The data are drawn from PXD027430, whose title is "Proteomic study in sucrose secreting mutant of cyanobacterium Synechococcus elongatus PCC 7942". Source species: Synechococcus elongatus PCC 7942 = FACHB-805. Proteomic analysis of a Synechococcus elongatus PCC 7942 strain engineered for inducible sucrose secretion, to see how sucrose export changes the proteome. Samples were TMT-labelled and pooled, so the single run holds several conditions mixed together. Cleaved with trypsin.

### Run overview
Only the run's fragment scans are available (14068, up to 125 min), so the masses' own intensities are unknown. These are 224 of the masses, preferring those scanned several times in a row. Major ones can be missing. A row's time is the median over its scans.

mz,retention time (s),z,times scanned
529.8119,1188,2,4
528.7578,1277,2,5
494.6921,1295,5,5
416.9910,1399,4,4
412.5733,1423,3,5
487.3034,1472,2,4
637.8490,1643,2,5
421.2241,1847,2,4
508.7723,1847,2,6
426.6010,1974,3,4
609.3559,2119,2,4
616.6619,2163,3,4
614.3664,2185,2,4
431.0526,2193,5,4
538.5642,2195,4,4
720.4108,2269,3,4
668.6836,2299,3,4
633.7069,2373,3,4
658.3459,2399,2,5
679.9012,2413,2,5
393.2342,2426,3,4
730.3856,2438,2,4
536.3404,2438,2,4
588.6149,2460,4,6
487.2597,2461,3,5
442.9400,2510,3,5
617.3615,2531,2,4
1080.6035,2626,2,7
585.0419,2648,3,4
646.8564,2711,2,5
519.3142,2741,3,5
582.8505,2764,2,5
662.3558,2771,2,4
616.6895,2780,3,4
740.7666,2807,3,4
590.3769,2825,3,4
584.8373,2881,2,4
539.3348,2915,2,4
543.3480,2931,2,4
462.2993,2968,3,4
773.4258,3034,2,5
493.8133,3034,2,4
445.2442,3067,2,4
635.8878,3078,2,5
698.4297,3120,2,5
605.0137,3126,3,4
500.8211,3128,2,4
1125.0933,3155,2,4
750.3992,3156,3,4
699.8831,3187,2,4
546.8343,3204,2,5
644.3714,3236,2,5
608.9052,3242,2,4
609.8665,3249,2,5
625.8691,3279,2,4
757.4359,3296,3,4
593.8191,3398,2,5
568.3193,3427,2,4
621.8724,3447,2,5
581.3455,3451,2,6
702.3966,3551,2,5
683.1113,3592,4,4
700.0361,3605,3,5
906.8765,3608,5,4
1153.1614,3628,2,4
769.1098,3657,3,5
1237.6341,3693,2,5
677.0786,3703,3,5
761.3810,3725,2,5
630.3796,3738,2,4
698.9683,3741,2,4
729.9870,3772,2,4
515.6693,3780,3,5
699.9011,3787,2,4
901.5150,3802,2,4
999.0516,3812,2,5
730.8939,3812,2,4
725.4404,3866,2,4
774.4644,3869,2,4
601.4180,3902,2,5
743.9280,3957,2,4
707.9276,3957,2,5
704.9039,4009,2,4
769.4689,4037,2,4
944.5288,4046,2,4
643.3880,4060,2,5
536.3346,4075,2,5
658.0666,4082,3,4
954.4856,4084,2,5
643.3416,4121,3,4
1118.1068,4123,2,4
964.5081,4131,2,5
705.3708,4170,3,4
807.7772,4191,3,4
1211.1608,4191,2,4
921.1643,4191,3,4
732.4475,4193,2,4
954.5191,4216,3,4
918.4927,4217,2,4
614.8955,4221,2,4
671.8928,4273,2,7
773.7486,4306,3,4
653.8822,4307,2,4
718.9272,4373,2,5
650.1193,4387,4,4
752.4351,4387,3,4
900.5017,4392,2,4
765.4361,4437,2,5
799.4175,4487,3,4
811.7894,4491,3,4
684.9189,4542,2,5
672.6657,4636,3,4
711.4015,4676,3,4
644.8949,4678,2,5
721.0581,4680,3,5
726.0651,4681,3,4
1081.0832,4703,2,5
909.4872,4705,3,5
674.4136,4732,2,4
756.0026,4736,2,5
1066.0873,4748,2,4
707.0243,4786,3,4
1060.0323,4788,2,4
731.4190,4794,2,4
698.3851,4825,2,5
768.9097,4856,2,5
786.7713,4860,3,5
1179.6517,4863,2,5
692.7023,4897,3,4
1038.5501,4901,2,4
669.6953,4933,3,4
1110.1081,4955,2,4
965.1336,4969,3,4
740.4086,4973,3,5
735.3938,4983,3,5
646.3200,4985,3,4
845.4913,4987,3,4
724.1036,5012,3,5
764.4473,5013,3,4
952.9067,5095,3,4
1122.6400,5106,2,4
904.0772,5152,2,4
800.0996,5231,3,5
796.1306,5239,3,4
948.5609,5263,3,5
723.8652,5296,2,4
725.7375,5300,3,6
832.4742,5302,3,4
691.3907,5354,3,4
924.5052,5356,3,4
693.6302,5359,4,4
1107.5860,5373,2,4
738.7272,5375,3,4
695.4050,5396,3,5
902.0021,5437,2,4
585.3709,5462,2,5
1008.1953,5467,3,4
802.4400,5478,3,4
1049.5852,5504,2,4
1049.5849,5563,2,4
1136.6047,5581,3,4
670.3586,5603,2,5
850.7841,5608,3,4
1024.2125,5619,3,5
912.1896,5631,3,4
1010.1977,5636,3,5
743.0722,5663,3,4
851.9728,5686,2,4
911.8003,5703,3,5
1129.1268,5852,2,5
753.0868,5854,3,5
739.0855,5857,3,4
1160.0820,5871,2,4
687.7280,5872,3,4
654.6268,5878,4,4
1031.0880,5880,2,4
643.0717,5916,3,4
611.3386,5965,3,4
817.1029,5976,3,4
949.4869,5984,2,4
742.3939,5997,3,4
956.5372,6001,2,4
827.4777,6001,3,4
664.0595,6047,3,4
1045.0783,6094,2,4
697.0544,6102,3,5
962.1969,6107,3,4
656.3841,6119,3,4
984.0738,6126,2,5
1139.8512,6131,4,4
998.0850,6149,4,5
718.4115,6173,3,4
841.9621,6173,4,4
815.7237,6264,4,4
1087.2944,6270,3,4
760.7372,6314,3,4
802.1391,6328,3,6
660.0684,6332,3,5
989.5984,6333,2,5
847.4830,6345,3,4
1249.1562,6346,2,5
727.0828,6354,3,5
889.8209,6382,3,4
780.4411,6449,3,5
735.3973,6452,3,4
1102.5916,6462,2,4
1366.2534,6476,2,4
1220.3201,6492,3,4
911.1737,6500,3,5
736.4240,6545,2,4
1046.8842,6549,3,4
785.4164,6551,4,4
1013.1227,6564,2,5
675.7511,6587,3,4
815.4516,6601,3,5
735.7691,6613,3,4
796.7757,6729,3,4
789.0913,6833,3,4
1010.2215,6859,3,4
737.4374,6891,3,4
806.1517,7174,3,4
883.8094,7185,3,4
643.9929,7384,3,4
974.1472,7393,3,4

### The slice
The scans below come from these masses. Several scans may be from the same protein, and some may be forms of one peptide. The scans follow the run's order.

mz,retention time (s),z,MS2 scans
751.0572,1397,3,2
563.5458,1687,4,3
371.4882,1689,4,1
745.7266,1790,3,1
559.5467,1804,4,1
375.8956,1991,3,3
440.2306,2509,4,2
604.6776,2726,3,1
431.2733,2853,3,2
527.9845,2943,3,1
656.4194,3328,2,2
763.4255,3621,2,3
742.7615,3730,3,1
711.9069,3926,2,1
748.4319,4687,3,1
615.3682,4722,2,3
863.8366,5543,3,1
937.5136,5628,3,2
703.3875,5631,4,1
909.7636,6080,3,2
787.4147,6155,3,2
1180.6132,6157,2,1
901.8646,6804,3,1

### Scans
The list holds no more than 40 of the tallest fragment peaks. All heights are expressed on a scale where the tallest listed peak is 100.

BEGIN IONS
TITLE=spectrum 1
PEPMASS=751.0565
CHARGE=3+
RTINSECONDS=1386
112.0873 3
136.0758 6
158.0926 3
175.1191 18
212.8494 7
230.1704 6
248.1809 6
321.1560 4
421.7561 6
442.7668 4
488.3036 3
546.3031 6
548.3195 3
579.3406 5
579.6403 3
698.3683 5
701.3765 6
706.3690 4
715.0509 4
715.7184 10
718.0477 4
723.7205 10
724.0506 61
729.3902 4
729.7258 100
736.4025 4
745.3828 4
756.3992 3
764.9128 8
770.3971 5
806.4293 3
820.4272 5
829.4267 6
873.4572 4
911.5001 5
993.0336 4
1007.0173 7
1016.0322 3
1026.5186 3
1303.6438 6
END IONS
Putative peptide: [TMT6plex]-SGRPTRPGFEGGQM[Oxidation]PLYR (0.60)
Source protein: Large ribosomal subunit protein uL15 (rplO, P31160), if the peptide is right
Fragment ions: 175.1191 y1, 548.3195 y4, 442.7668 b6++, 158.0926 y1-NH3, 321.1560 y2-NH3, 873.4572 y8-CH4SO, 1303.6438 y12-CH4SO, 706.3690 b12-NH3++, 770.3971 b13-NH3++, 729.7258 prec-CH4SO+++, 745.3828 prec-NH3+++, 112.0873 imm. R-NH3, 136.0758 imm. Y, 230.1704 cleaved tag

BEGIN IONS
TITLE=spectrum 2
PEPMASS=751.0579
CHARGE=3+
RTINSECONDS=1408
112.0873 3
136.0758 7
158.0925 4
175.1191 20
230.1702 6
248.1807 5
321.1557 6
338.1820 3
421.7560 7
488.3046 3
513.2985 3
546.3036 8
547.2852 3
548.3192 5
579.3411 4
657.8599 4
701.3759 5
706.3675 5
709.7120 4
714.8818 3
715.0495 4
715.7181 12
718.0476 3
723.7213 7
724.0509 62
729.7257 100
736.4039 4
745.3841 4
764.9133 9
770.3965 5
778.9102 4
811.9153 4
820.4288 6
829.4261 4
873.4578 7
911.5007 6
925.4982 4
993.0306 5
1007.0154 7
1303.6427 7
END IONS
Putative peptide: [TMT6plex]-SGRPTRPGFEGGQM[Oxidation]PLYR (0.90)
Source protein: Large ribosomal subunit protein uL15 (rplO, P31160)
Fragment ions: 175.1191 y1, 338.1820 y2, 548.3192 y4, 657.8599 b10++, 714.8818 b12++, 778.9102 b13++, 158.0925 y1-NH3, 321.1557 y2-NH3, 873.4578 y8-CH4SO, 1303.6427 y12-CH4SO, 513.2985 b3-NH3, 706.3675 b12-NH3++, 770.3965 b13-NH3++, 729.7257 prec-CH4SO+++, 745.3841 prec-NH3+++, 112.0873 imm. R-NH3, 136.0758 imm. Y, 230.1702 cleaved tag

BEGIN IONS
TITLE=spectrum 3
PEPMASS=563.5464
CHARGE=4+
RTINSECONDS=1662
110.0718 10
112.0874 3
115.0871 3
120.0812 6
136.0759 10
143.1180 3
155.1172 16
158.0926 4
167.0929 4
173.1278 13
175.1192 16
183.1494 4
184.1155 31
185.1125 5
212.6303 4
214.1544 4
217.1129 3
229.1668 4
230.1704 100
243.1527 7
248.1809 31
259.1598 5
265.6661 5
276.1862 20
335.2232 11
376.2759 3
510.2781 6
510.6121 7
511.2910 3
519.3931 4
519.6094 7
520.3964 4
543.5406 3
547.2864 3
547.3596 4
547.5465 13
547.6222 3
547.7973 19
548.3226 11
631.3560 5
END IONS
Putative peptide: [TMT6plex]-SGRPTRPGFEGGQM[Oxidation]PLYR (0.60)
Source protein: Large ribosomal subunit protein uL15 (rplO, P31160), if the peptide is right
Fragment ions: 175.1192 y1, 548.3226 y4, 265.6661 b3++, 519.6094 b13+++, 158.0926 y1-NH3, 631.3560 y5-CH4SO, 511.2910 b8-NH3++, 547.5465 prec-CH4SO++++, 112.0874 imm. R-NH3, 120.0812 imm. F, 136.0759 imm. Y, 230.1704 cleaved tag, 547.7973 prec-CH4SO++++ M+1

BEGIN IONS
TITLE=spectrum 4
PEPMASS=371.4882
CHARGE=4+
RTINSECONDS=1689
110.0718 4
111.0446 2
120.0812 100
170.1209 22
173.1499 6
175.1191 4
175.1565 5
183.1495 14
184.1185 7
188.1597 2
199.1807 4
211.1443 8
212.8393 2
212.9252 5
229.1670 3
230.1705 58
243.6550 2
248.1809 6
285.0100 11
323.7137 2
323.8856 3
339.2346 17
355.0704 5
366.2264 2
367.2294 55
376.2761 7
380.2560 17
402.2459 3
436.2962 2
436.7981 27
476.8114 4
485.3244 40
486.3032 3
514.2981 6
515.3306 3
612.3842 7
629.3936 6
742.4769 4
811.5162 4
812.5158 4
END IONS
Putative peptide: [TMT6plex]-HFPLINRK[TMT6plex] (0.99)
Source protein: Large ribosomal subunit protein uL15 (rplO, P31160)
Fragment ions: 376.2761 y1, 323.7137 y3++, 380.2560 y4++, 436.7981 y5++, 485.3244 y6++, 323.8856 y6+++, 367.2294 b1, 184.1185 b1++, 514.2981 b2, 629.3936 y3-NH3, 742.4769 y4-NH3, 476.8114 y6-NH3++, 339.2346 a1, 486.3032 a2, 183.1495 int(PL-CO), 211.1443 int(PL), 110.0718 imm. H, 120.0812 imm. F, 230.1705 cleaved tag

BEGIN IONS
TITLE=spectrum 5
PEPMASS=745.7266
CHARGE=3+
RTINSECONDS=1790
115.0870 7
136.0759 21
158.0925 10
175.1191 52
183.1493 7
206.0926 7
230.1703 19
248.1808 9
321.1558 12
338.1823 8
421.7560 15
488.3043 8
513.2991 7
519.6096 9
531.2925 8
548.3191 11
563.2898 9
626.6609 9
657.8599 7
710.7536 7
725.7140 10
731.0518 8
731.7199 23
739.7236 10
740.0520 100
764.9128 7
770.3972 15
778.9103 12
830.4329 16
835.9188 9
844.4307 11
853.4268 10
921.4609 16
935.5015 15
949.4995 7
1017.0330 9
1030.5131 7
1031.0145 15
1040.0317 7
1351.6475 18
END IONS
Against scan 2, this peptide measures about 15.99 Da lighter. The peaks in common include scan 2's b10++, b13++, y1, y2 and y4.
Putative peptide: [TMT6plex]-SGRPTRPGFEGGQMPLYR (0.90)
Source protein: Large ribosomal subunit protein uL15 (rplO, P31160)
Fragment ions: 175.1191 y1, 338.1823 y2, 548.3191 y4, 921.4609 y8, 1351.6475 y12, 853.4268 y15++, 657.8599 b10++, 778.9103 b13++, 844.4307 b14++, 949.4995 b16++, 158.0925 y1-NH3, 321.1558 y2-NH3, 531.2925 y4-NH3, 513.2991 b3-NH3, 770.3972 b13-NH3++, 835.9188 b14-NH3++, 739.7236 prec-H2O+++, 740.0520 prec-NH3+++, 136.0759 imm. Y, 230.1703 cleaved tag

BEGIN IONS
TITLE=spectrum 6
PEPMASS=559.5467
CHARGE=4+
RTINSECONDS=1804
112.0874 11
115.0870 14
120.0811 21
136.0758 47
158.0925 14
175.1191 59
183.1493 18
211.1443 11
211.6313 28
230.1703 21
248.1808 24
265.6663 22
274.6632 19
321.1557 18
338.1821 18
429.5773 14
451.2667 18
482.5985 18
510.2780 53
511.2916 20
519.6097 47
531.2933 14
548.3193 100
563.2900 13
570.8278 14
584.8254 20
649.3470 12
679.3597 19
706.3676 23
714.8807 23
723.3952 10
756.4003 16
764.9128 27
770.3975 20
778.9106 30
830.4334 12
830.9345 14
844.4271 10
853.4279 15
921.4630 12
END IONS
The same neutral mass as scan 5, in a different charge state and at about the same time. Shared peaks include that scan's b13++, b14++, y1, y2, y4, y8 and y15++.
Putative peptide: [TMT6plex]-SGRPTRPGFEGGQMPLYR (0.90)
Source protein: Large ribosomal subunit protein uL15 (rplO, P31160)
Fragment ions: 175.1191 y1, 338.1821 y2, 451.2667 y3, 548.3193 y4, 274.6632 y4++, 679.3597 y5, 921.4630 y8, 853.4279 y15++, 265.6663 b3++, 714.8807 b12++, 778.9106 b13++, 519.6097 b13+++, 844.4271 b14++, 563.2900 b14+++, 158.0925 y1-NH3, 321.1557 y2-NH3, 531.2933 y4-NH3, 511.2916 b8-NH3++, 584.8254 b9-NH3++, 649.3470 b10-NH3++, 706.3676 b12-NH3++, 770.3975 b13-NH3++, 183.1493 int(PL-CO), 211.1443 int(PL), 112.0874 imm. R-NH3, 120.0811 imm. F, 136.0758 imm. Y, 230.1703 cleaved tag

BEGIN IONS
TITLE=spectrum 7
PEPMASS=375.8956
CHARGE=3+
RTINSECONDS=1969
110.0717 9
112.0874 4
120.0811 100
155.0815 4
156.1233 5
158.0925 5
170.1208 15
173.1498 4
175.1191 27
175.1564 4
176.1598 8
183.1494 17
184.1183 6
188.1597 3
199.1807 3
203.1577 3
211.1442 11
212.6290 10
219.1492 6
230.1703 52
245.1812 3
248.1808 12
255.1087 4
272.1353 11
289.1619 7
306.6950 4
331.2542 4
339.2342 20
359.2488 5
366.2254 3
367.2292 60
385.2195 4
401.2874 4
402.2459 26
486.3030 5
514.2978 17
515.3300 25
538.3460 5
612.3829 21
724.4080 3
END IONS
Relative to scan 4, the neutral mass is about 357.26 Da lighter. Shared peaks include that scan's b1, b1++ and b2. Moved by the same mass, divided by the ion's charge: that scan's y6++ to 306.6950 (y5++ here).
Putative peptide: [TMT6plex]-HFPLINR (0.99)
Source protein: Large ribosomal subunit protein uL15 (rplO, P31160)
Fragment ions: 175.1191 y1, 289.1619 y2, 402.2459 y3, 515.3300 y4, 612.3829 y5, 306.6950 y5++, 367.2292 b1, 184.1183 b1++, 514.2978 b2, 158.0925 y1-NH3, 272.1353 y2-NH3, 385.2195 y3-NH3, 339.2342 a1, 486.3030 a2, 183.1494 int(PL-CO), 211.1442 int(PL), 110.0717 imm. H, 112.0874 imm. R-NH3, 120.0811 imm. F, 230.1703 cleaved tag

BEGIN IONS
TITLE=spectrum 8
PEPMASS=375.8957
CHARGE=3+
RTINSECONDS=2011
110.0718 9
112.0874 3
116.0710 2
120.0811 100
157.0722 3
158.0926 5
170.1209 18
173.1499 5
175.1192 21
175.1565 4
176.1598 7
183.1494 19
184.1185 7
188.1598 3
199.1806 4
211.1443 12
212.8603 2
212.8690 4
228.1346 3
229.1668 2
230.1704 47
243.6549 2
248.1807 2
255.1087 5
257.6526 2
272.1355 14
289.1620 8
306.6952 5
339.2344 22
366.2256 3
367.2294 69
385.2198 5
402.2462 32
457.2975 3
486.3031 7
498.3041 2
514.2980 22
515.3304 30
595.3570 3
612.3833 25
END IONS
The same precursor as scan 7. Recurring here: that scan's b1++, b2, y1, y2, y3, y4, y5 and y5++.
Putative peptide: [TMT6plex]-HFPLINR (0.99)
Source protein: Large ribosomal subunit protein uL15 (rplO, P31160)
Fragment ions: 175.1192 y1, 289.1620 y2, 402.2462 y3, 515.3304 y4, 612.3833 y5, 306.6952 y5++, 367.2294 b1, 184.1185 b1++, 514.2980 b2, 257.6526 b2++, 158.0926 y1-NH3, 272.1355 y2-NH3, 385.2198 y3-NH3, 498.3041 y4-NH3, 595.3570 y5-NH3, 339.2344 a1, 486.3031 a2, 183.1494 int(PL-CO), 211.1443 int(PL), 228.1346 int(IN), 110.0718 imm. H, 112.0874 imm. R-NH3, 120.0811 imm. F, 230.1704 cleaved tag

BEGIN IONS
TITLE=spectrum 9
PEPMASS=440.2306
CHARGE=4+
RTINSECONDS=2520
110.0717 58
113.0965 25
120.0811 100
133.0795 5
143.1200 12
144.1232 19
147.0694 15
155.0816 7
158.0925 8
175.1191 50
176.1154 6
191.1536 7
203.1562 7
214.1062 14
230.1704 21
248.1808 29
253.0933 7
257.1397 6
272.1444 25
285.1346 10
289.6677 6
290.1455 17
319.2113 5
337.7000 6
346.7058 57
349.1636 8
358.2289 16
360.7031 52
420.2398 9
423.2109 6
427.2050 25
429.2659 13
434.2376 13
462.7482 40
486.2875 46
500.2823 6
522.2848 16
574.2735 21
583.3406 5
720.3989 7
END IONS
Putative peptide: [TMT6plex]-QAGPHFGFIFHDR (0.99)
Source protein: VOC domain-containing protein (Synpcc7942_1401, Q31ND8)
Fragment ions: 175.1191 y1, 290.1455 y2, 427.2050 y3, 214.1062 y3++, 574.2735 y4, 358.2289 b1, 429.2659 b2, 486.2875 b3, 583.3406 b4, 720.3989 b5, 360.7031 b5++, 434.2376 b6++, 462.7482 b7++, 158.0925 y1-NH3, 155.0816 int(GP), 253.0933 int(HD), 257.1397 int(HF-CO), 285.1346 int(HF), 110.0717 imm. H, 120.0811 imm. F, 230.1704 cleaved tag

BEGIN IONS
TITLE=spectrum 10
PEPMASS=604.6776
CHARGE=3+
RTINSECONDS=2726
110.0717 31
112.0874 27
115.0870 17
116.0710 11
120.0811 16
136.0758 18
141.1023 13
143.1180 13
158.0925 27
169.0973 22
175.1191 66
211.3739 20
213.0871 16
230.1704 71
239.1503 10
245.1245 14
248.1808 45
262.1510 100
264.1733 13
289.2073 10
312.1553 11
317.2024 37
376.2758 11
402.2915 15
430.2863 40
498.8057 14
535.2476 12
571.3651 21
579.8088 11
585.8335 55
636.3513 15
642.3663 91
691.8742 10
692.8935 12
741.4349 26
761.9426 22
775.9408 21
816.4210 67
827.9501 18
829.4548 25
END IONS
Putative peptide: [TMT6plex]-SLPDVVRPAISGESR (0.99)
Source protein: Phosphatidylglycerol--prolipoprotein diacylglyceryl transferase (lgt, Q31NV9)
Fragment ions: 175.1191 y1, 262.1510 y2, 535.2476 y5, 816.4210 y8, 585.8335 y11++, 691.8742 y13++, 317.2024 b1, 430.2863 b2, 642.3663 b4, 741.4349 b5, 498.8057 b7++, 775.9408 b13++, 158.0925 y1-NH3, 245.1245 y2-NH3, 289.2073 a1, 402.2915 a2, 141.1023 int(PA-CO), 169.0973 int(PA), 213.0871 int(PD), 312.1553 int(PDV), 112.0874 imm. R-NH3, 230.1704 cleaved tag

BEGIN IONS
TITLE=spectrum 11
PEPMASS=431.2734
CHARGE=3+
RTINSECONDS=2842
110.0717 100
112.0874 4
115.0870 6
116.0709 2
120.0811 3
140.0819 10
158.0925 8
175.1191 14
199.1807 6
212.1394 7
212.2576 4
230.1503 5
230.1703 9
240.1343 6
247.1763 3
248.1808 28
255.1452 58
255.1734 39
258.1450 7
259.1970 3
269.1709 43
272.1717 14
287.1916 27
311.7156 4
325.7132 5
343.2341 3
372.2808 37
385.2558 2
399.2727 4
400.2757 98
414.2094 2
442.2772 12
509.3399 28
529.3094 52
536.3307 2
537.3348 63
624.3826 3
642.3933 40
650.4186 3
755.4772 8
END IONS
Putative peptide: [TMT6plex]-GLHLLSGLPR (0.99)
Source protein: Cell shape-determining protein MreB (mreB, Q31RI7)
Fragment ions: 175.1191 y1, 272.1717 y2, 385.2558 y3, 442.2772 y4, 529.3094 y5, 642.3933 y6, 755.4772 y7, 287.1916 b1, 400.2757 b2, 537.3348 b3, 269.1709 b3++, 650.4186 b4, 325.7132 b4++, 158.0925 y1-NH3, 255.1452 y2-NH3, 624.3826 y6-H2O, 259.1970 a1, 372.2808 a2, 509.3399 a3, 240.1343 int(LSG-H2O), 258.1450 int(LSG), 110.0717 imm. H, 112.0874 imm. R-NH3, 230.1703 cleaved tag

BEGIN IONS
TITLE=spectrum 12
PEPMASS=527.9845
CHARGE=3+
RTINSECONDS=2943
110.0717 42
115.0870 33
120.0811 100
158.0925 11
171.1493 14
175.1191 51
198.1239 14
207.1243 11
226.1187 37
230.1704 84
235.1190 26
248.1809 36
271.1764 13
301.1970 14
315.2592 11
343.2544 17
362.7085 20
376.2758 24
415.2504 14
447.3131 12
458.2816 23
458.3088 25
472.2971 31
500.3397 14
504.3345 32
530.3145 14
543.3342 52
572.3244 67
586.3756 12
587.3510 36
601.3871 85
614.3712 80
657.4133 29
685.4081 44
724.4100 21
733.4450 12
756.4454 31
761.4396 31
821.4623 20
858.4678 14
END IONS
Putative peptide: [TMT6plex]-LDNLAPQPGAK[TMT6plex] (0.99)
Source protein: Large ribosomal subunit protein uL15 (rplO, P31160)
Fragment ions: 376.2758 y1, 447.3131 y2, 504.3345 y3, 601.3871 y4, 301.1970 y4++, 343.2544 b1, 458.2816 b2, 572.3244 b3, 685.4081 b4, 756.4454 b5, 315.2592 a1, 657.4133 a4, 226.1187 int(PGA), 230.1704 cleaved tag
Likely also present: [TMT6plex]-LEAAFPHEAVIR, charge 3, m/z 527.97; its peaks: 175.1191 y1, 458.3088 y4, 472.2971 b2, 543.3342 b3, 587.3510 y5, 614.3712 b4, 724.4100 y6, 761.4396 b5, 821.4623 y7

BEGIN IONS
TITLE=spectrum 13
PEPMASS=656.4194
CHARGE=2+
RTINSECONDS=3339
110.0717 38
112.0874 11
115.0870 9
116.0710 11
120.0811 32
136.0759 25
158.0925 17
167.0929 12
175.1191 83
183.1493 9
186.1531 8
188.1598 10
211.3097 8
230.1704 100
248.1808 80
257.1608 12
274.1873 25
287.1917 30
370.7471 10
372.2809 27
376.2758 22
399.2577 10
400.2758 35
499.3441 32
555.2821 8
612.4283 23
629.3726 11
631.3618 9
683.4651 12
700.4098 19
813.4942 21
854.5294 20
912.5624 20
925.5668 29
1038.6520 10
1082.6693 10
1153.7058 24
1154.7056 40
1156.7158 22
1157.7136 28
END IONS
Putative peptide: [TMT6plex]-GIVLAGGGALVR (0.99)
Source protein: Cell shape-determining protein MreB (mreB, Q31RI7)
Fragment ions: 175.1191 y1, 274.1873 y2, 629.3726 y7, 700.4098 y8, 813.4942 y9, 912.5624 y10, 287.1917 b1, 400.2758 b2, 499.3441 b3, 612.4283 b4, 683.4651 b5, 854.5294 b8, 925.5668 b9, 1038.6520 b10, 158.0925 y1-NH3, 257.1608 y2-NH3, 372.2809 a2, 112.0874 imm. R-NH3, 230.1704 cleaved tag

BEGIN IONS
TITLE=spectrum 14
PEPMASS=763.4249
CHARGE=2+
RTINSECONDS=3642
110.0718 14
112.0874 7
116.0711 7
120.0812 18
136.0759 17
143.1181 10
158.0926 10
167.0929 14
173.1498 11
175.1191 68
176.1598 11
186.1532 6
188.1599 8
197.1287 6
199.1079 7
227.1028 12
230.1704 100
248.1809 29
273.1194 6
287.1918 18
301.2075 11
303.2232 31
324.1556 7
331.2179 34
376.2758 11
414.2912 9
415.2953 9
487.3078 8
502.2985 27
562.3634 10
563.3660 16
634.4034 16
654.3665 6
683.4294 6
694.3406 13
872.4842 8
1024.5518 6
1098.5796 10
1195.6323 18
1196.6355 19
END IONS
Putative peptide: [TMT6plex]-TPPELAADIVDR (0.90)
Source protein: Cell shape-determining protein MreB (mreB, Q31RI7)
Fragment ions: 175.1191 y1, 502.2985 y4, 872.4842 y8, 1098.5796 y10, 1195.6323 y11, 331.2179 b1, 654.3665 b4, 1024.5518 b8, 158.0926 y1-NH3, 273.1194 y2-NH3, 303.2232 a1, 324.1556 int(PPE), 112.0874 imm. R-NH3, 230.1704 cleaved tag, 1196.6355 y11 M+1

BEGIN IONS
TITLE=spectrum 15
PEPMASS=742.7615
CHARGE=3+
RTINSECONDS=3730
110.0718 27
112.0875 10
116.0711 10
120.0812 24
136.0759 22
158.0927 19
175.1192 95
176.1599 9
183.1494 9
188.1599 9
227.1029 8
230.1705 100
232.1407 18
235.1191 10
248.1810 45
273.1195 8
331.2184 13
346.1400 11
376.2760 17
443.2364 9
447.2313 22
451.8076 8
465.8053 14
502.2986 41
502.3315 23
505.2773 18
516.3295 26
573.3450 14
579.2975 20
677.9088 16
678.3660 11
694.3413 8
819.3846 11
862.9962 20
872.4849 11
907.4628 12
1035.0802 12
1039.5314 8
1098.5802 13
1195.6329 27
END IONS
Compared with scan 14, this peptide measures about 700.43 Da heavier. Shared peaks include that scan's b1, y1, y4, y8, y10 and y11.
Putative peptide: [TMT6plex]-TLEK[TMT6plex]TPPELAADIVDR (0.99)
Source protein: Cell shape-determining protein MreB (mreB, Q31RI7)
Fragment ions: 175.1192 y1, 502.2986 y4, 872.4849 y8, 1098.5802 y10, 1195.6329 y11, 331.2184 b1, 573.3450 b3, 465.8053 b4++, 516.3295 b5++, 677.9088 b8++, 862.9962 b12++, 158.0927 y1-NH3, 273.1195 y2-NH3, 112.0875 imm. R-NH3, 230.1705 cleaved tag

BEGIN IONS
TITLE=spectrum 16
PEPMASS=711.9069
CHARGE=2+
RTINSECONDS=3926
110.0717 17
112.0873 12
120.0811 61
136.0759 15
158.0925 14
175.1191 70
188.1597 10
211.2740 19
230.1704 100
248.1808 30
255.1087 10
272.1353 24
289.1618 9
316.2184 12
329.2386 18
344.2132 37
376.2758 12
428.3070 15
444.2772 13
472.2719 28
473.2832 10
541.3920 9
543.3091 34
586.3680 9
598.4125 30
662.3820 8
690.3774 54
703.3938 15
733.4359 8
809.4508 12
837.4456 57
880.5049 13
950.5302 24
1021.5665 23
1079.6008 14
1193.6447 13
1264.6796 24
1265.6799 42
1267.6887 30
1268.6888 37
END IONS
Putative peptide: [TMT6plex]-NQAFFLALNR (0.99)
Source protein: Uncharacterized protein (Synpcc7942_1626, Q31MR3)
Fragment ions: 175.1191 y1, 289.1618 y2, 473.2832 y4, 586.3680 y5, 733.4359 y6, 880.5049 y7, 1079.6008 y9, 344.2132 b1, 472.2719 b2, 543.3091 b3, 690.3774 b4, 837.4456 b5, 950.5302 b6, 1021.5665 b7, 158.0925 y1-NH3, 272.1353 y2-NH3, 316.2184 a1, 444.2772 a2, 662.3820 a4, 809.4508 a5, 703.3938 prec-NH3++, 112.0873 imm. R-NH3, 120.0811 imm. F, 230.1704 cleaved tag

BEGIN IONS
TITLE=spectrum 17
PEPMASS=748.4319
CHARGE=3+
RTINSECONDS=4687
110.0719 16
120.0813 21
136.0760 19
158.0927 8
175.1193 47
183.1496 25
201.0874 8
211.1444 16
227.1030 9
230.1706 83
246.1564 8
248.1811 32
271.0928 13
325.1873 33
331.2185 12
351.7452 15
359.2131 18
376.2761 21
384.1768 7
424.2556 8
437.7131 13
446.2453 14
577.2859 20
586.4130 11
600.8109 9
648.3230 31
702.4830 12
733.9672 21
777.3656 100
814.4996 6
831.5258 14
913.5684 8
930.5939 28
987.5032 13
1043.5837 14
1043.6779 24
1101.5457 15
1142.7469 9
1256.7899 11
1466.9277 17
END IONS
Putative peptide: [TMT6plex]-ESMAEPLNVIVEAVK[TMT6plex]R (0.99)
Source protein: Cell shape-determining protein MreB (mreB, Q31RI7)
Fragment ions: 175.1193 y1, 702.4830 y4, 351.7452 y4++, 831.5258 y5, 930.5939 y6, 1043.6779 y7, 1142.7469 y8, 1256.7899 y9, 1466.9277 y11, 733.9672 y11++, 359.2131 b1, 446.2453 b2, 577.2859 b3, 648.3230 b4, 777.3656 b5, 987.5032 b7, 1101.5457 b8, 158.0927 y1-NH3, 814.4996 y5-NH3, 913.5684 y6-NH3, 331.2185 a1, 183.1496 int(PL-CO), 201.0874 int(AE), 211.1444 int(PL), 227.1030 int(EP), 325.1873 int(PLN), 424.2556 int(PLNV), 230.1706 cleaved tag

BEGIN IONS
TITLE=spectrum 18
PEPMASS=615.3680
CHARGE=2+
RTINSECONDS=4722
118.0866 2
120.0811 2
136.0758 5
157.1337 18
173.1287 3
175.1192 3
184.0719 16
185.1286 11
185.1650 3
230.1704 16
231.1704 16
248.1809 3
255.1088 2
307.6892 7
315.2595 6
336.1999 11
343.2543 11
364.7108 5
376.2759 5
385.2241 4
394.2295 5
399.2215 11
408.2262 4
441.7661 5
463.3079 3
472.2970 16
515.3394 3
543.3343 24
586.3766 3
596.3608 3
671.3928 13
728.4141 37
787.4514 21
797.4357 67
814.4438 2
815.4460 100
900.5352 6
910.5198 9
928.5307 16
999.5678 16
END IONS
Putative peptide: [TMT6plex]-IEAAGGSIALV (0.99)
Source protein: Large ribosomal subunit protein uL15 (rplO, P31160)
Fragment ions: 118.0866 y1, 231.1704 y2, 343.2543 b1, 472.2970 b2, 543.3343 b3, 671.3928 b5, 728.4141 b6, 815.4460 b7, 928.5307 b8, 999.5678 b9, 596.3608 b4-H2O, 797.4357 b7-H2O, 910.5198 b8-H2O, 315.2595 a1, 515.3394 a3, 787.4514 a7, 900.5352 a8, 157.1337 int(IA-CO), 185.1286 int(IA), 230.1704 cleaved tag

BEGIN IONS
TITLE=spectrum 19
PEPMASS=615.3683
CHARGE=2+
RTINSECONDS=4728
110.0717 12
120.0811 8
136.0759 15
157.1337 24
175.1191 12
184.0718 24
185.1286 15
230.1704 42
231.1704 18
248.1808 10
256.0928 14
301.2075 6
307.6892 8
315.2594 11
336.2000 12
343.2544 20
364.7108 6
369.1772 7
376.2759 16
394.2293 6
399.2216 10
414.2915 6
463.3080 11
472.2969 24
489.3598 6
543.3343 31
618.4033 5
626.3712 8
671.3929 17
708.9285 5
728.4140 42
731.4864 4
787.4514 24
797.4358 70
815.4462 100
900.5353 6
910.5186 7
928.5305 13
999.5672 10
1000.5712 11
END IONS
The same precursor as scan 18 and at about the same time. Recurring here: scan 18's b2, b3, b5, b6, b7, b8, b9 and y2.
Putative peptide: [TMT6plex]-IEAAGGSIALV (0.99)
Source protein: Large ribosomal subunit protein uL15 (rplO, P31160)
Fragment ions: 231.1704 y2, 343.2544 b1, 472.2969 b2, 543.3343 b3, 671.3929 b5, 728.4140 b6, 815.4462 b7, 928.5305 b8, 999.5672 b9, 797.4358 b7-H2O, 910.5186 b8-H2O, 315.2594 a1, 787.4514 a7, 900.5353 a8, 157.1337 int(IA-CO), 185.1286 int(IA), 230.1704 cleaved tag, 1000.5712 b9 M+1

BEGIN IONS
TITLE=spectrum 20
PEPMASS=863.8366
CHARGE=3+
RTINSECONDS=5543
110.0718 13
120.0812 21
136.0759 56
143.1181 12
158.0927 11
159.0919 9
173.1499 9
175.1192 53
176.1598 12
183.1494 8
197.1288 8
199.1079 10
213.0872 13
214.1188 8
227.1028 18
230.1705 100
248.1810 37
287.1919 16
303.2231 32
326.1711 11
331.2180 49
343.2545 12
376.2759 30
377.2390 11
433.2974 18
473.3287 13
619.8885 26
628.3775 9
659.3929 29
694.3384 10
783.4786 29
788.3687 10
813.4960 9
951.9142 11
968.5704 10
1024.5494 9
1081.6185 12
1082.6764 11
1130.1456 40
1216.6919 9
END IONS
Against scan 14, the neutral mass is about 1063.65 Da heavier. Recurring here: scan 14's b1, b8 and y1.
Putative peptide: [TMT6plex]-TPPELAADIVDRGIVLAGGGALVR (0.90)
Source protein: Cell shape-determining protein MreB (mreB, Q31RI7)
Fragment ions: 175.1192 y1, 813.4960 y9, 1082.6764 y12, 619.8885 y13++, 783.4786 y16++, 968.5704 y20++, 1081.6185 y22++, 1130.1456 y23++, 331.2180 b1, 1024.5494 b8, 158.0927 y1-NH3, 303.2231 a1, 230.1705 cleaved tag

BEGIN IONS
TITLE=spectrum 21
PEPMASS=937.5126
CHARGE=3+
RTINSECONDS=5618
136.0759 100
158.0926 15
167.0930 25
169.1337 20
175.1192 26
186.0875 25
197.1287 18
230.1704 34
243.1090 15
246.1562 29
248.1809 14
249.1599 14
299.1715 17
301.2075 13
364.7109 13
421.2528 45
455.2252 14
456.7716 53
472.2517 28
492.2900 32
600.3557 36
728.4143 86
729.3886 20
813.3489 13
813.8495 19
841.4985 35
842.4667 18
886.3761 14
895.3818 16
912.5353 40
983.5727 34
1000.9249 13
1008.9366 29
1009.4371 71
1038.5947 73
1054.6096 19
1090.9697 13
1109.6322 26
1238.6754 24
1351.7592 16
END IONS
Putative peptide: [TMT6plex]-AIADQIAAAGGQYLEAPVLGSLPEAR (0.99)
Source protein: 3-hydroxyacid dehydrogenase (Synpcc7942_1857, Q31M32)
Fragment ions: 175.1192 y1, 246.1562 y2, 472.2517 y4, 729.3886 y7, 842.4667 y8, 1038.5947 y10, 1109.6322 y11, 1238.6754 y12, 1351.7592 y13, 301.2075 b1, 600.3557 b4, 728.4143 b5, 841.4985 b6, 912.5353 b7, 983.5727 b8, 1054.6096 b9, 158.0926 y1-NH3, 455.2252 y4-NH3, 169.1337 int(PV-CO), 186.0875 int(GQ), 197.1287 int(PV), 243.1090 int(GGQ), 136.0759 imm. Y, 230.1704 cleaved tag

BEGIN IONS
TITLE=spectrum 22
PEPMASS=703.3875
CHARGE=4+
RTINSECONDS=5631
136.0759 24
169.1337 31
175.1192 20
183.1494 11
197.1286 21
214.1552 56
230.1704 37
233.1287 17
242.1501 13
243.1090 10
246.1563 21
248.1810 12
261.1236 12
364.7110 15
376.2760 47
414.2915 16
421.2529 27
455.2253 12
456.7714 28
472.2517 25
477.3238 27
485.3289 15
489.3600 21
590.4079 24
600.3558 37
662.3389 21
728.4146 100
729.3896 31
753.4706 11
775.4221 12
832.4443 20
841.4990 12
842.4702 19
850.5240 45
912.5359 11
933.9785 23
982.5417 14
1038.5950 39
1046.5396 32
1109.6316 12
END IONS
The same neutral mass as scan 21, in a different charge state and at about the same time. Shared peaks include that scan's b7, y1, y2, y4, y7, y8, y10 and y11.
Putative peptide: [TMT6plex]-AIADQIAAAGGQYLEAPVLGSLPEAR (0.99)
Source protein: 3-hydroxyacid dehydrogenase (Synpcc7942_1857, Q31M32)
Fragment ions: 175.1192 y1, 246.1563 y2, 472.2517 y4, 729.3896 y7, 842.4702 y8, 1038.5950 y10, 1109.6316 y11, 414.2915 b2, 485.3289 b3, 600.3558 b4, 728.4146 b5, 841.4990 b6, 912.5359 b7, 455.2253 y4-NH3, 169.1337 int(PV-CO), 197.1286 int(PV), 214.1552 int(QI-CO), 242.1501 int(QI), 243.1090 int(GGQ), 136.0759 imm. Y, 230.1704 cleaved tag
Likely also present: [TMT6plex]-GIM[Oxidation]DLGVDVLPYLTK[TMT6plex], charge 3, m/z 703.41; its peaks: 376.2760 y1, 477.3238 y2, 590.4079 y3, 662.3389 b4, 753.4706 y4, 775.4221 b5, 832.4443 b6, 850.5240 y5, 1046.5396 b8

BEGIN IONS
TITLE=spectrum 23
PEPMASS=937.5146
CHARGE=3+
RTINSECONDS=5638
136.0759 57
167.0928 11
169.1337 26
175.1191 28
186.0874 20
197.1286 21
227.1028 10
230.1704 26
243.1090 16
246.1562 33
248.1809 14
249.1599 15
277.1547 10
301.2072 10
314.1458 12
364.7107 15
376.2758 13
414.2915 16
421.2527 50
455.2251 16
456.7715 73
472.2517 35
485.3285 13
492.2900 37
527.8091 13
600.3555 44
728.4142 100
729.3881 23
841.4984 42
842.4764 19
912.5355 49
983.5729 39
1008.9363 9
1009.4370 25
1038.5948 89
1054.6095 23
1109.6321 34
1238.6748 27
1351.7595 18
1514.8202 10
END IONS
The same neutral mass as scan 22, in a different charge state and at about the same time. Recurring here: that scan's b7, y1, y2, y4, y7, y8, y10 and y11.
Putative peptide: [TMT6plex]-AIADQIAAAGGQYLEAPVLGSLPEAR (0.99)
Source protein: 3-hydroxyacid dehydrogenase (Synpcc7942_1857, Q31M32)
Fragment ions: 175.1191 y1, 246.1562 y2, 472.2517 y4, 729.3881 y7, 842.4764 y8, 1038.5948 y10, 1109.6321 y11, 1238.6748 y12, 1351.7595 y13, 1514.8202 y14, 301.2072 b1, 414.2915 b2, 485.3285 b3, 600.3555 b4, 728.4142 b5, 841.4984 b6, 912.5355 b7, 983.5729 b8, 1054.6095 b9, 455.2251 y4-NH3, 169.1337 int(PV-CO), 186.0874 int(GQ), 197.1286 int(PV), 227.1028 int(PE), 243.1090 int(GGQ), 249.1599 int(YL-CO), 277.1547 int(YL), 314.1458 int(AGGQ), 136.0759 imm. Y, 230.1704 cleaved tag

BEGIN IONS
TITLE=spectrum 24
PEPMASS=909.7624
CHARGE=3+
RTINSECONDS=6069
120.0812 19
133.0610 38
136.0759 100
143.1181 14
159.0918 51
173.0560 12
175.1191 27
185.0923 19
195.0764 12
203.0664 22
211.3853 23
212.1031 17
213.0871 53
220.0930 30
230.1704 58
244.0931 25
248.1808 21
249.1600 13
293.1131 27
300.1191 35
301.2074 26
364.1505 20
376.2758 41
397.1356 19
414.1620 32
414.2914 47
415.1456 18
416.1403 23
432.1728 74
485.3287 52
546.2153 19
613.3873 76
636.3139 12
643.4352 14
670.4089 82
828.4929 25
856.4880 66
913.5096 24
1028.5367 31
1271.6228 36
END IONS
Putative peptide: [TMT6plex]-AIAQGWGDQDYSALYEAINPDSN (0.99)
Source protein: 3-hydroxyacid dehydrogenase (Synpcc7942_1857, Q31M32)
Fragment ions: 133.0610 y1, 220.0930 y2, 432.1728 y4, 546.2153 y5, 301.2074 b1, 414.2914 b2, 485.3287 b3, 613.3873 b4, 670.4089 b5, 856.4880 b6, 913.5096 b7, 1028.5367 b8, 1271.6228 b10, 203.0664 y2-NH3, 414.1620 y4-H2O, 415.1456 y4-NH3, 828.4929 a6, 173.0560 int(GD), 185.0923 int(PD-CO), 212.1031 int(NP), 213.0871 int(PD), 244.0931 int(DQ), 293.1131 int(YE), 300.1191 int(PDS), 364.1505 int(YEA), 416.1403 int(GDQD), 136.0759 imm. Y, 159.0918 imm. W, 230.1704 cleaved tag

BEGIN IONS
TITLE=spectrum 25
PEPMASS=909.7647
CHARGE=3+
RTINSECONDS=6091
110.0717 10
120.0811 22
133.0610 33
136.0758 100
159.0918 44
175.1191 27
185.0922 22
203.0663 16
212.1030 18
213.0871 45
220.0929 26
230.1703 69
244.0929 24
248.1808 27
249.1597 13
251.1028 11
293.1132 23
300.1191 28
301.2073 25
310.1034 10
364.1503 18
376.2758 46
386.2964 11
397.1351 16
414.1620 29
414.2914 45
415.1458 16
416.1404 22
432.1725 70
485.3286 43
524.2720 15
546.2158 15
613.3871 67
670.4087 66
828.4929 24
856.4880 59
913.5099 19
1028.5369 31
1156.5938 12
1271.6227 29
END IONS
Same precursor as scan 24 and at about the same time. The peaks in common include that scan's b6, b7, b8, b10, y1, y2, y4 and y5.
Putative peptide: [TMT6plex]-AIAQGWGDQDYSALYEAINPDSN (0.99)
Source protein: 3-hydroxyacid dehydrogenase (Synpcc7942_1857, Q31M32)
Fragment ions: 133.0610 y1, 220.0929 y2, 432.1725 y4, 546.2158 y5, 301.2073 b1, 414.2914 b2, 485.3286 b3, 613.3871 b4, 670.4087 b5, 856.4880 b6, 913.5099 b7, 1028.5369 b8, 1156.5938 b9, 1271.6227 b10, 203.0663 y2-NH3, 414.1620 y4-H2O, 415.1458 y4-NH3, 386.2964 a2, 828.4929 a6, 185.0922 int(PD-CO), 212.1030 int(NP), 213.0871 int(PD), 244.0929 int(DQ), 251.1028 int(YS), 293.1132 int(YE), 300.1191 int(PDS), 364.1503 int(YEA), 416.1404 int(GDQD), 136.0758 imm. Y, 159.0918 imm. W, 230.1703 cleaved tag

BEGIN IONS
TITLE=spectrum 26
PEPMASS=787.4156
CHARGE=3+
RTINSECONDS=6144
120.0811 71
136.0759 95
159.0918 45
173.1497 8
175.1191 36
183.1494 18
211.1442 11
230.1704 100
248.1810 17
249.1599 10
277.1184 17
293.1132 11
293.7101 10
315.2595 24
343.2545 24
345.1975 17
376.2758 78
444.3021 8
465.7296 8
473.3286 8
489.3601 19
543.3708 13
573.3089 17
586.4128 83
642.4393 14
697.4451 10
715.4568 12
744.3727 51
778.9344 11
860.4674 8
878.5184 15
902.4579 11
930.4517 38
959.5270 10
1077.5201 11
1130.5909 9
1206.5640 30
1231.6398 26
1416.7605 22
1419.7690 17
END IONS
Putative peptide: [TMT6plex]-DLDGNWFEYLYEPIK[TMT6plex] (0.99)
Source protein: VOC domain-containing protein (Synpcc7942_1401, Q31ND8)
Fragment ions: 376.2758 y1, 489.3601 y2, 586.4128 y3, 293.7101 y3++, 715.4568 y4, 878.5184 y5, 345.1975 b1, 573.3089 b3, 744.3727 b5, 930.4517 b6, 1077.5201 b7, 1206.5640 b8, 697.4451 y4-H2O, 902.4579 a6, 183.1494 int(PI-CO), 211.1442 int(PI), 277.1184 int(FE), 293.1132 int(EY), 120.0811 imm. F, 136.0759 imm. Y, 159.0918 imm. W, 230.1704 cleaved tag
Likely also present: [TMT6plex]-ITGNASSIVANAAR, charge 2, m/z 787.45; its peaks: 175.1191 y1, 444.3021 b2, 860.4674 b7, 959.5270 y10, 1130.5909 y12, 1231.6398 y13

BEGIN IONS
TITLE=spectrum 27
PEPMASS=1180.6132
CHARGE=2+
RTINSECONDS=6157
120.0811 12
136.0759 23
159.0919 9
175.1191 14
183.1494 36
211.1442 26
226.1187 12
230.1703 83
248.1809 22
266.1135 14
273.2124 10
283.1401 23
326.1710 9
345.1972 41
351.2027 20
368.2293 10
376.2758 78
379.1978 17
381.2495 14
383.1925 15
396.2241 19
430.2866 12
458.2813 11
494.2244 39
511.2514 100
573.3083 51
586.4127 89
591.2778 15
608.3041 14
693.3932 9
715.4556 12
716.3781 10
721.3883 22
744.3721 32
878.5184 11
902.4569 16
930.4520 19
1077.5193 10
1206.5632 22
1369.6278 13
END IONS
The same neutral mass as scan 26, at another charge and at about the same time. Shared peaks include scan 26's b5, b6, b7, b8, y1, y3, y4 and y5.
Putative peptide: [TMT6plex]-DLDGNWFEYLYEPIK[TMT6plex] (0.99)
Source protein: VOC domain-containing protein (Synpcc7942_1401, Q31ND8)
Fragment ions: 376.2758 y1, 586.4127 y3, 715.4556 y4, 878.5184 y5, 345.1972 b1, 458.2813 b2, 573.3083 b3, 744.3721 b5, 930.4520 b6, 1077.5193 b7, 1206.5632 b8, 1369.6278 b9, 430.2866 a2, 716.3781 a5, 902.4569 a6, 183.1494 int(PI-CO), 211.1442 int(PI), 120.0811 imm. F, 136.0759 imm. Y, 159.0919 imm. W, 230.1703 cleaved tag

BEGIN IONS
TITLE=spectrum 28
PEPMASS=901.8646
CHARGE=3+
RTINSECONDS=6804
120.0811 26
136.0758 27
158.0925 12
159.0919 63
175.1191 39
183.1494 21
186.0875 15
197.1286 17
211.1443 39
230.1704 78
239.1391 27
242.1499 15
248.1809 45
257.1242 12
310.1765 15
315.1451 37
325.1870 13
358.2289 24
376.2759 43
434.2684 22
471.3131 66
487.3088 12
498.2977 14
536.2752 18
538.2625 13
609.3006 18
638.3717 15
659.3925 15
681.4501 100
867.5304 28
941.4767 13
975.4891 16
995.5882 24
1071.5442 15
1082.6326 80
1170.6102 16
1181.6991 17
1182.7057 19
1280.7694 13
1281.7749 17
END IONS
Putative peptide: [TMT6plex]-QIPIWQLTDVVVPSLALGQAIGR (0.90)
Source protein: Phosphatidylglycerol--prolipoprotein diacylglyceryl transferase (lgt, Q31NV9)
Fragment ions: 175.1191 y1, 1082.6326 y11, 1181.6991 y12, 1280.7694 y13, 358.2289 b1, 471.3131 b2, 681.4501 b4, 867.5304 b5, 995.5882 b6, 158.0925 y1-NH3, 183.1494 int(IP-CO), 186.0875 int(GQ), 197.1286 int(VP), 211.1443 int(IP), 242.1499 int(QL), 257.1242 int(GQA), 315.1451 int(WQ), 159.0919 imm. W, 230.1704 cleaved tag, 1182.7057 y12 M+1, 1281.7749 y13 M+1

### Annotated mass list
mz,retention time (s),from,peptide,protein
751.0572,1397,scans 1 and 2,[TMT6plex]-SGRPTRPGFEGGQM[Oxidation]PLYR,rplO
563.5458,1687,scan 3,[TMT6plex]-SGRPTRPGFEGGQM[Oxidation]PLYR (uncertain),"rplO, if the peptide is right"
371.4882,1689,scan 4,[TMT6plex]-HFPLINRK[TMT6plex],rplO
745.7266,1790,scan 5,[TMT6plex]-SGRPTRPGFEGGQMPLYR,rplO
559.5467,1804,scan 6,[TMT6plex]-SGRPTRPGFEGGQMPLYR,rplO
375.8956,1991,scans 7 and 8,[TMT6plex]-HFPLINR,rplO
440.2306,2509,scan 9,[TMT6plex]-QAGPHFGFIFHDR,VOC domain-containing protein (Q31ND8)
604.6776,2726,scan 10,[TMT6plex]-SLPDVVRPAISGESR,lgt
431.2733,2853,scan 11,[TMT6plex]-GLHLLSGLPR,mreB
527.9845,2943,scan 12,[TMT6plex]-LDNLAPQPGAK[TMT6plex],rplO
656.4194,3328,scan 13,[TMT6plex]-GIVLAGGGALVR,mreB
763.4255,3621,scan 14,[TMT6plex]-TPPELAADIVDR,mreB
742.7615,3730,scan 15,[TMT6plex]-TLEK[TMT6plex]TPPELAADIVDR,mreB
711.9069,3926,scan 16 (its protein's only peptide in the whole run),[TMT6plex]-NQAFFLALNR,Uncharacterized protein (Q31MR3) (rests on one peptide)
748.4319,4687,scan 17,[TMT6plex]-ESMAEPLNVIVEAVK[TMT6plex]R,mreB
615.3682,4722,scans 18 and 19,[TMT6plex]-IEAAGGSIALV,rplO
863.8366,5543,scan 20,[TMT6plex]-TPPELAADIVDRGIVLAGGGALVR,mreB
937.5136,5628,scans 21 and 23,[TMT6plex]-AIADQIAAAGGQYLEAPVLGSLPEAR,3-hydroxyacid dehydrogenase (Q31M32)
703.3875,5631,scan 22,[TMT6plex]-AIADQIAAAGGQYLEAPVLGSLPEAR,3-hydroxyacid dehydrogenase (Q31M32)
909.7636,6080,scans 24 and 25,[TMT6plex]-AIAQGWGDQDYSALYEAINPDSN,3-hydroxyacid dehydrogenase (Q31M32)
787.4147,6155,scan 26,[TMT6plex]-DLDGNWFEYLYEPIK[TMT6plex],VOC domain-containing protein (Q31ND8)
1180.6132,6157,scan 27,[TMT6plex]-DLDGNWFEYLYEPIK[TMT6plex],VOC domain-containing protein (Q31ND8)
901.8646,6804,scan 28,[TMT6plex]-QIPIWQLTDVVVPSLALGQAIGR,lgt

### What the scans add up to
- Scans 2, 4, 5, 6, 7, 8, 12, 18 and 19: 5 peptides of Large ribosomal subunit protein uL15 (rplO, P31160). These scans cover residues 3-13, 42-59, 66-73 and 137-147 of its 147 residues. Scans 1 and 3 may belong here too.
- Scans 9, 26 and 27: 2 peptides of VOC domain-containing protein (Synpcc7942_1401, Q31ND8). These scans cover residues 56-68 and 102-116 of its 125 residues.
- Scans 10 and 28: 2 peptides of Phosphatidylglycerol--prolipoprotein diacylglyceryl transferase (lgt, Q31NV9). These scans cover residues 121-143 and 272-286 of its 289 residues.
- Scans 11, 13, 14, 15, 17 and 20: 6 peptides of Cell shape-determining protein MreB (mreB, Q31RI7). These scans cover residues 234-243 and 254-297 of its 345 residues.
- Scans 21, 22, 23, 24 and 25: 2 peptides of 3-hydroxyacid dehydrogenase (Synpcc7942_1857, Q31M32). These scans cover residues 101-126 and 266-288 of its 288 residues.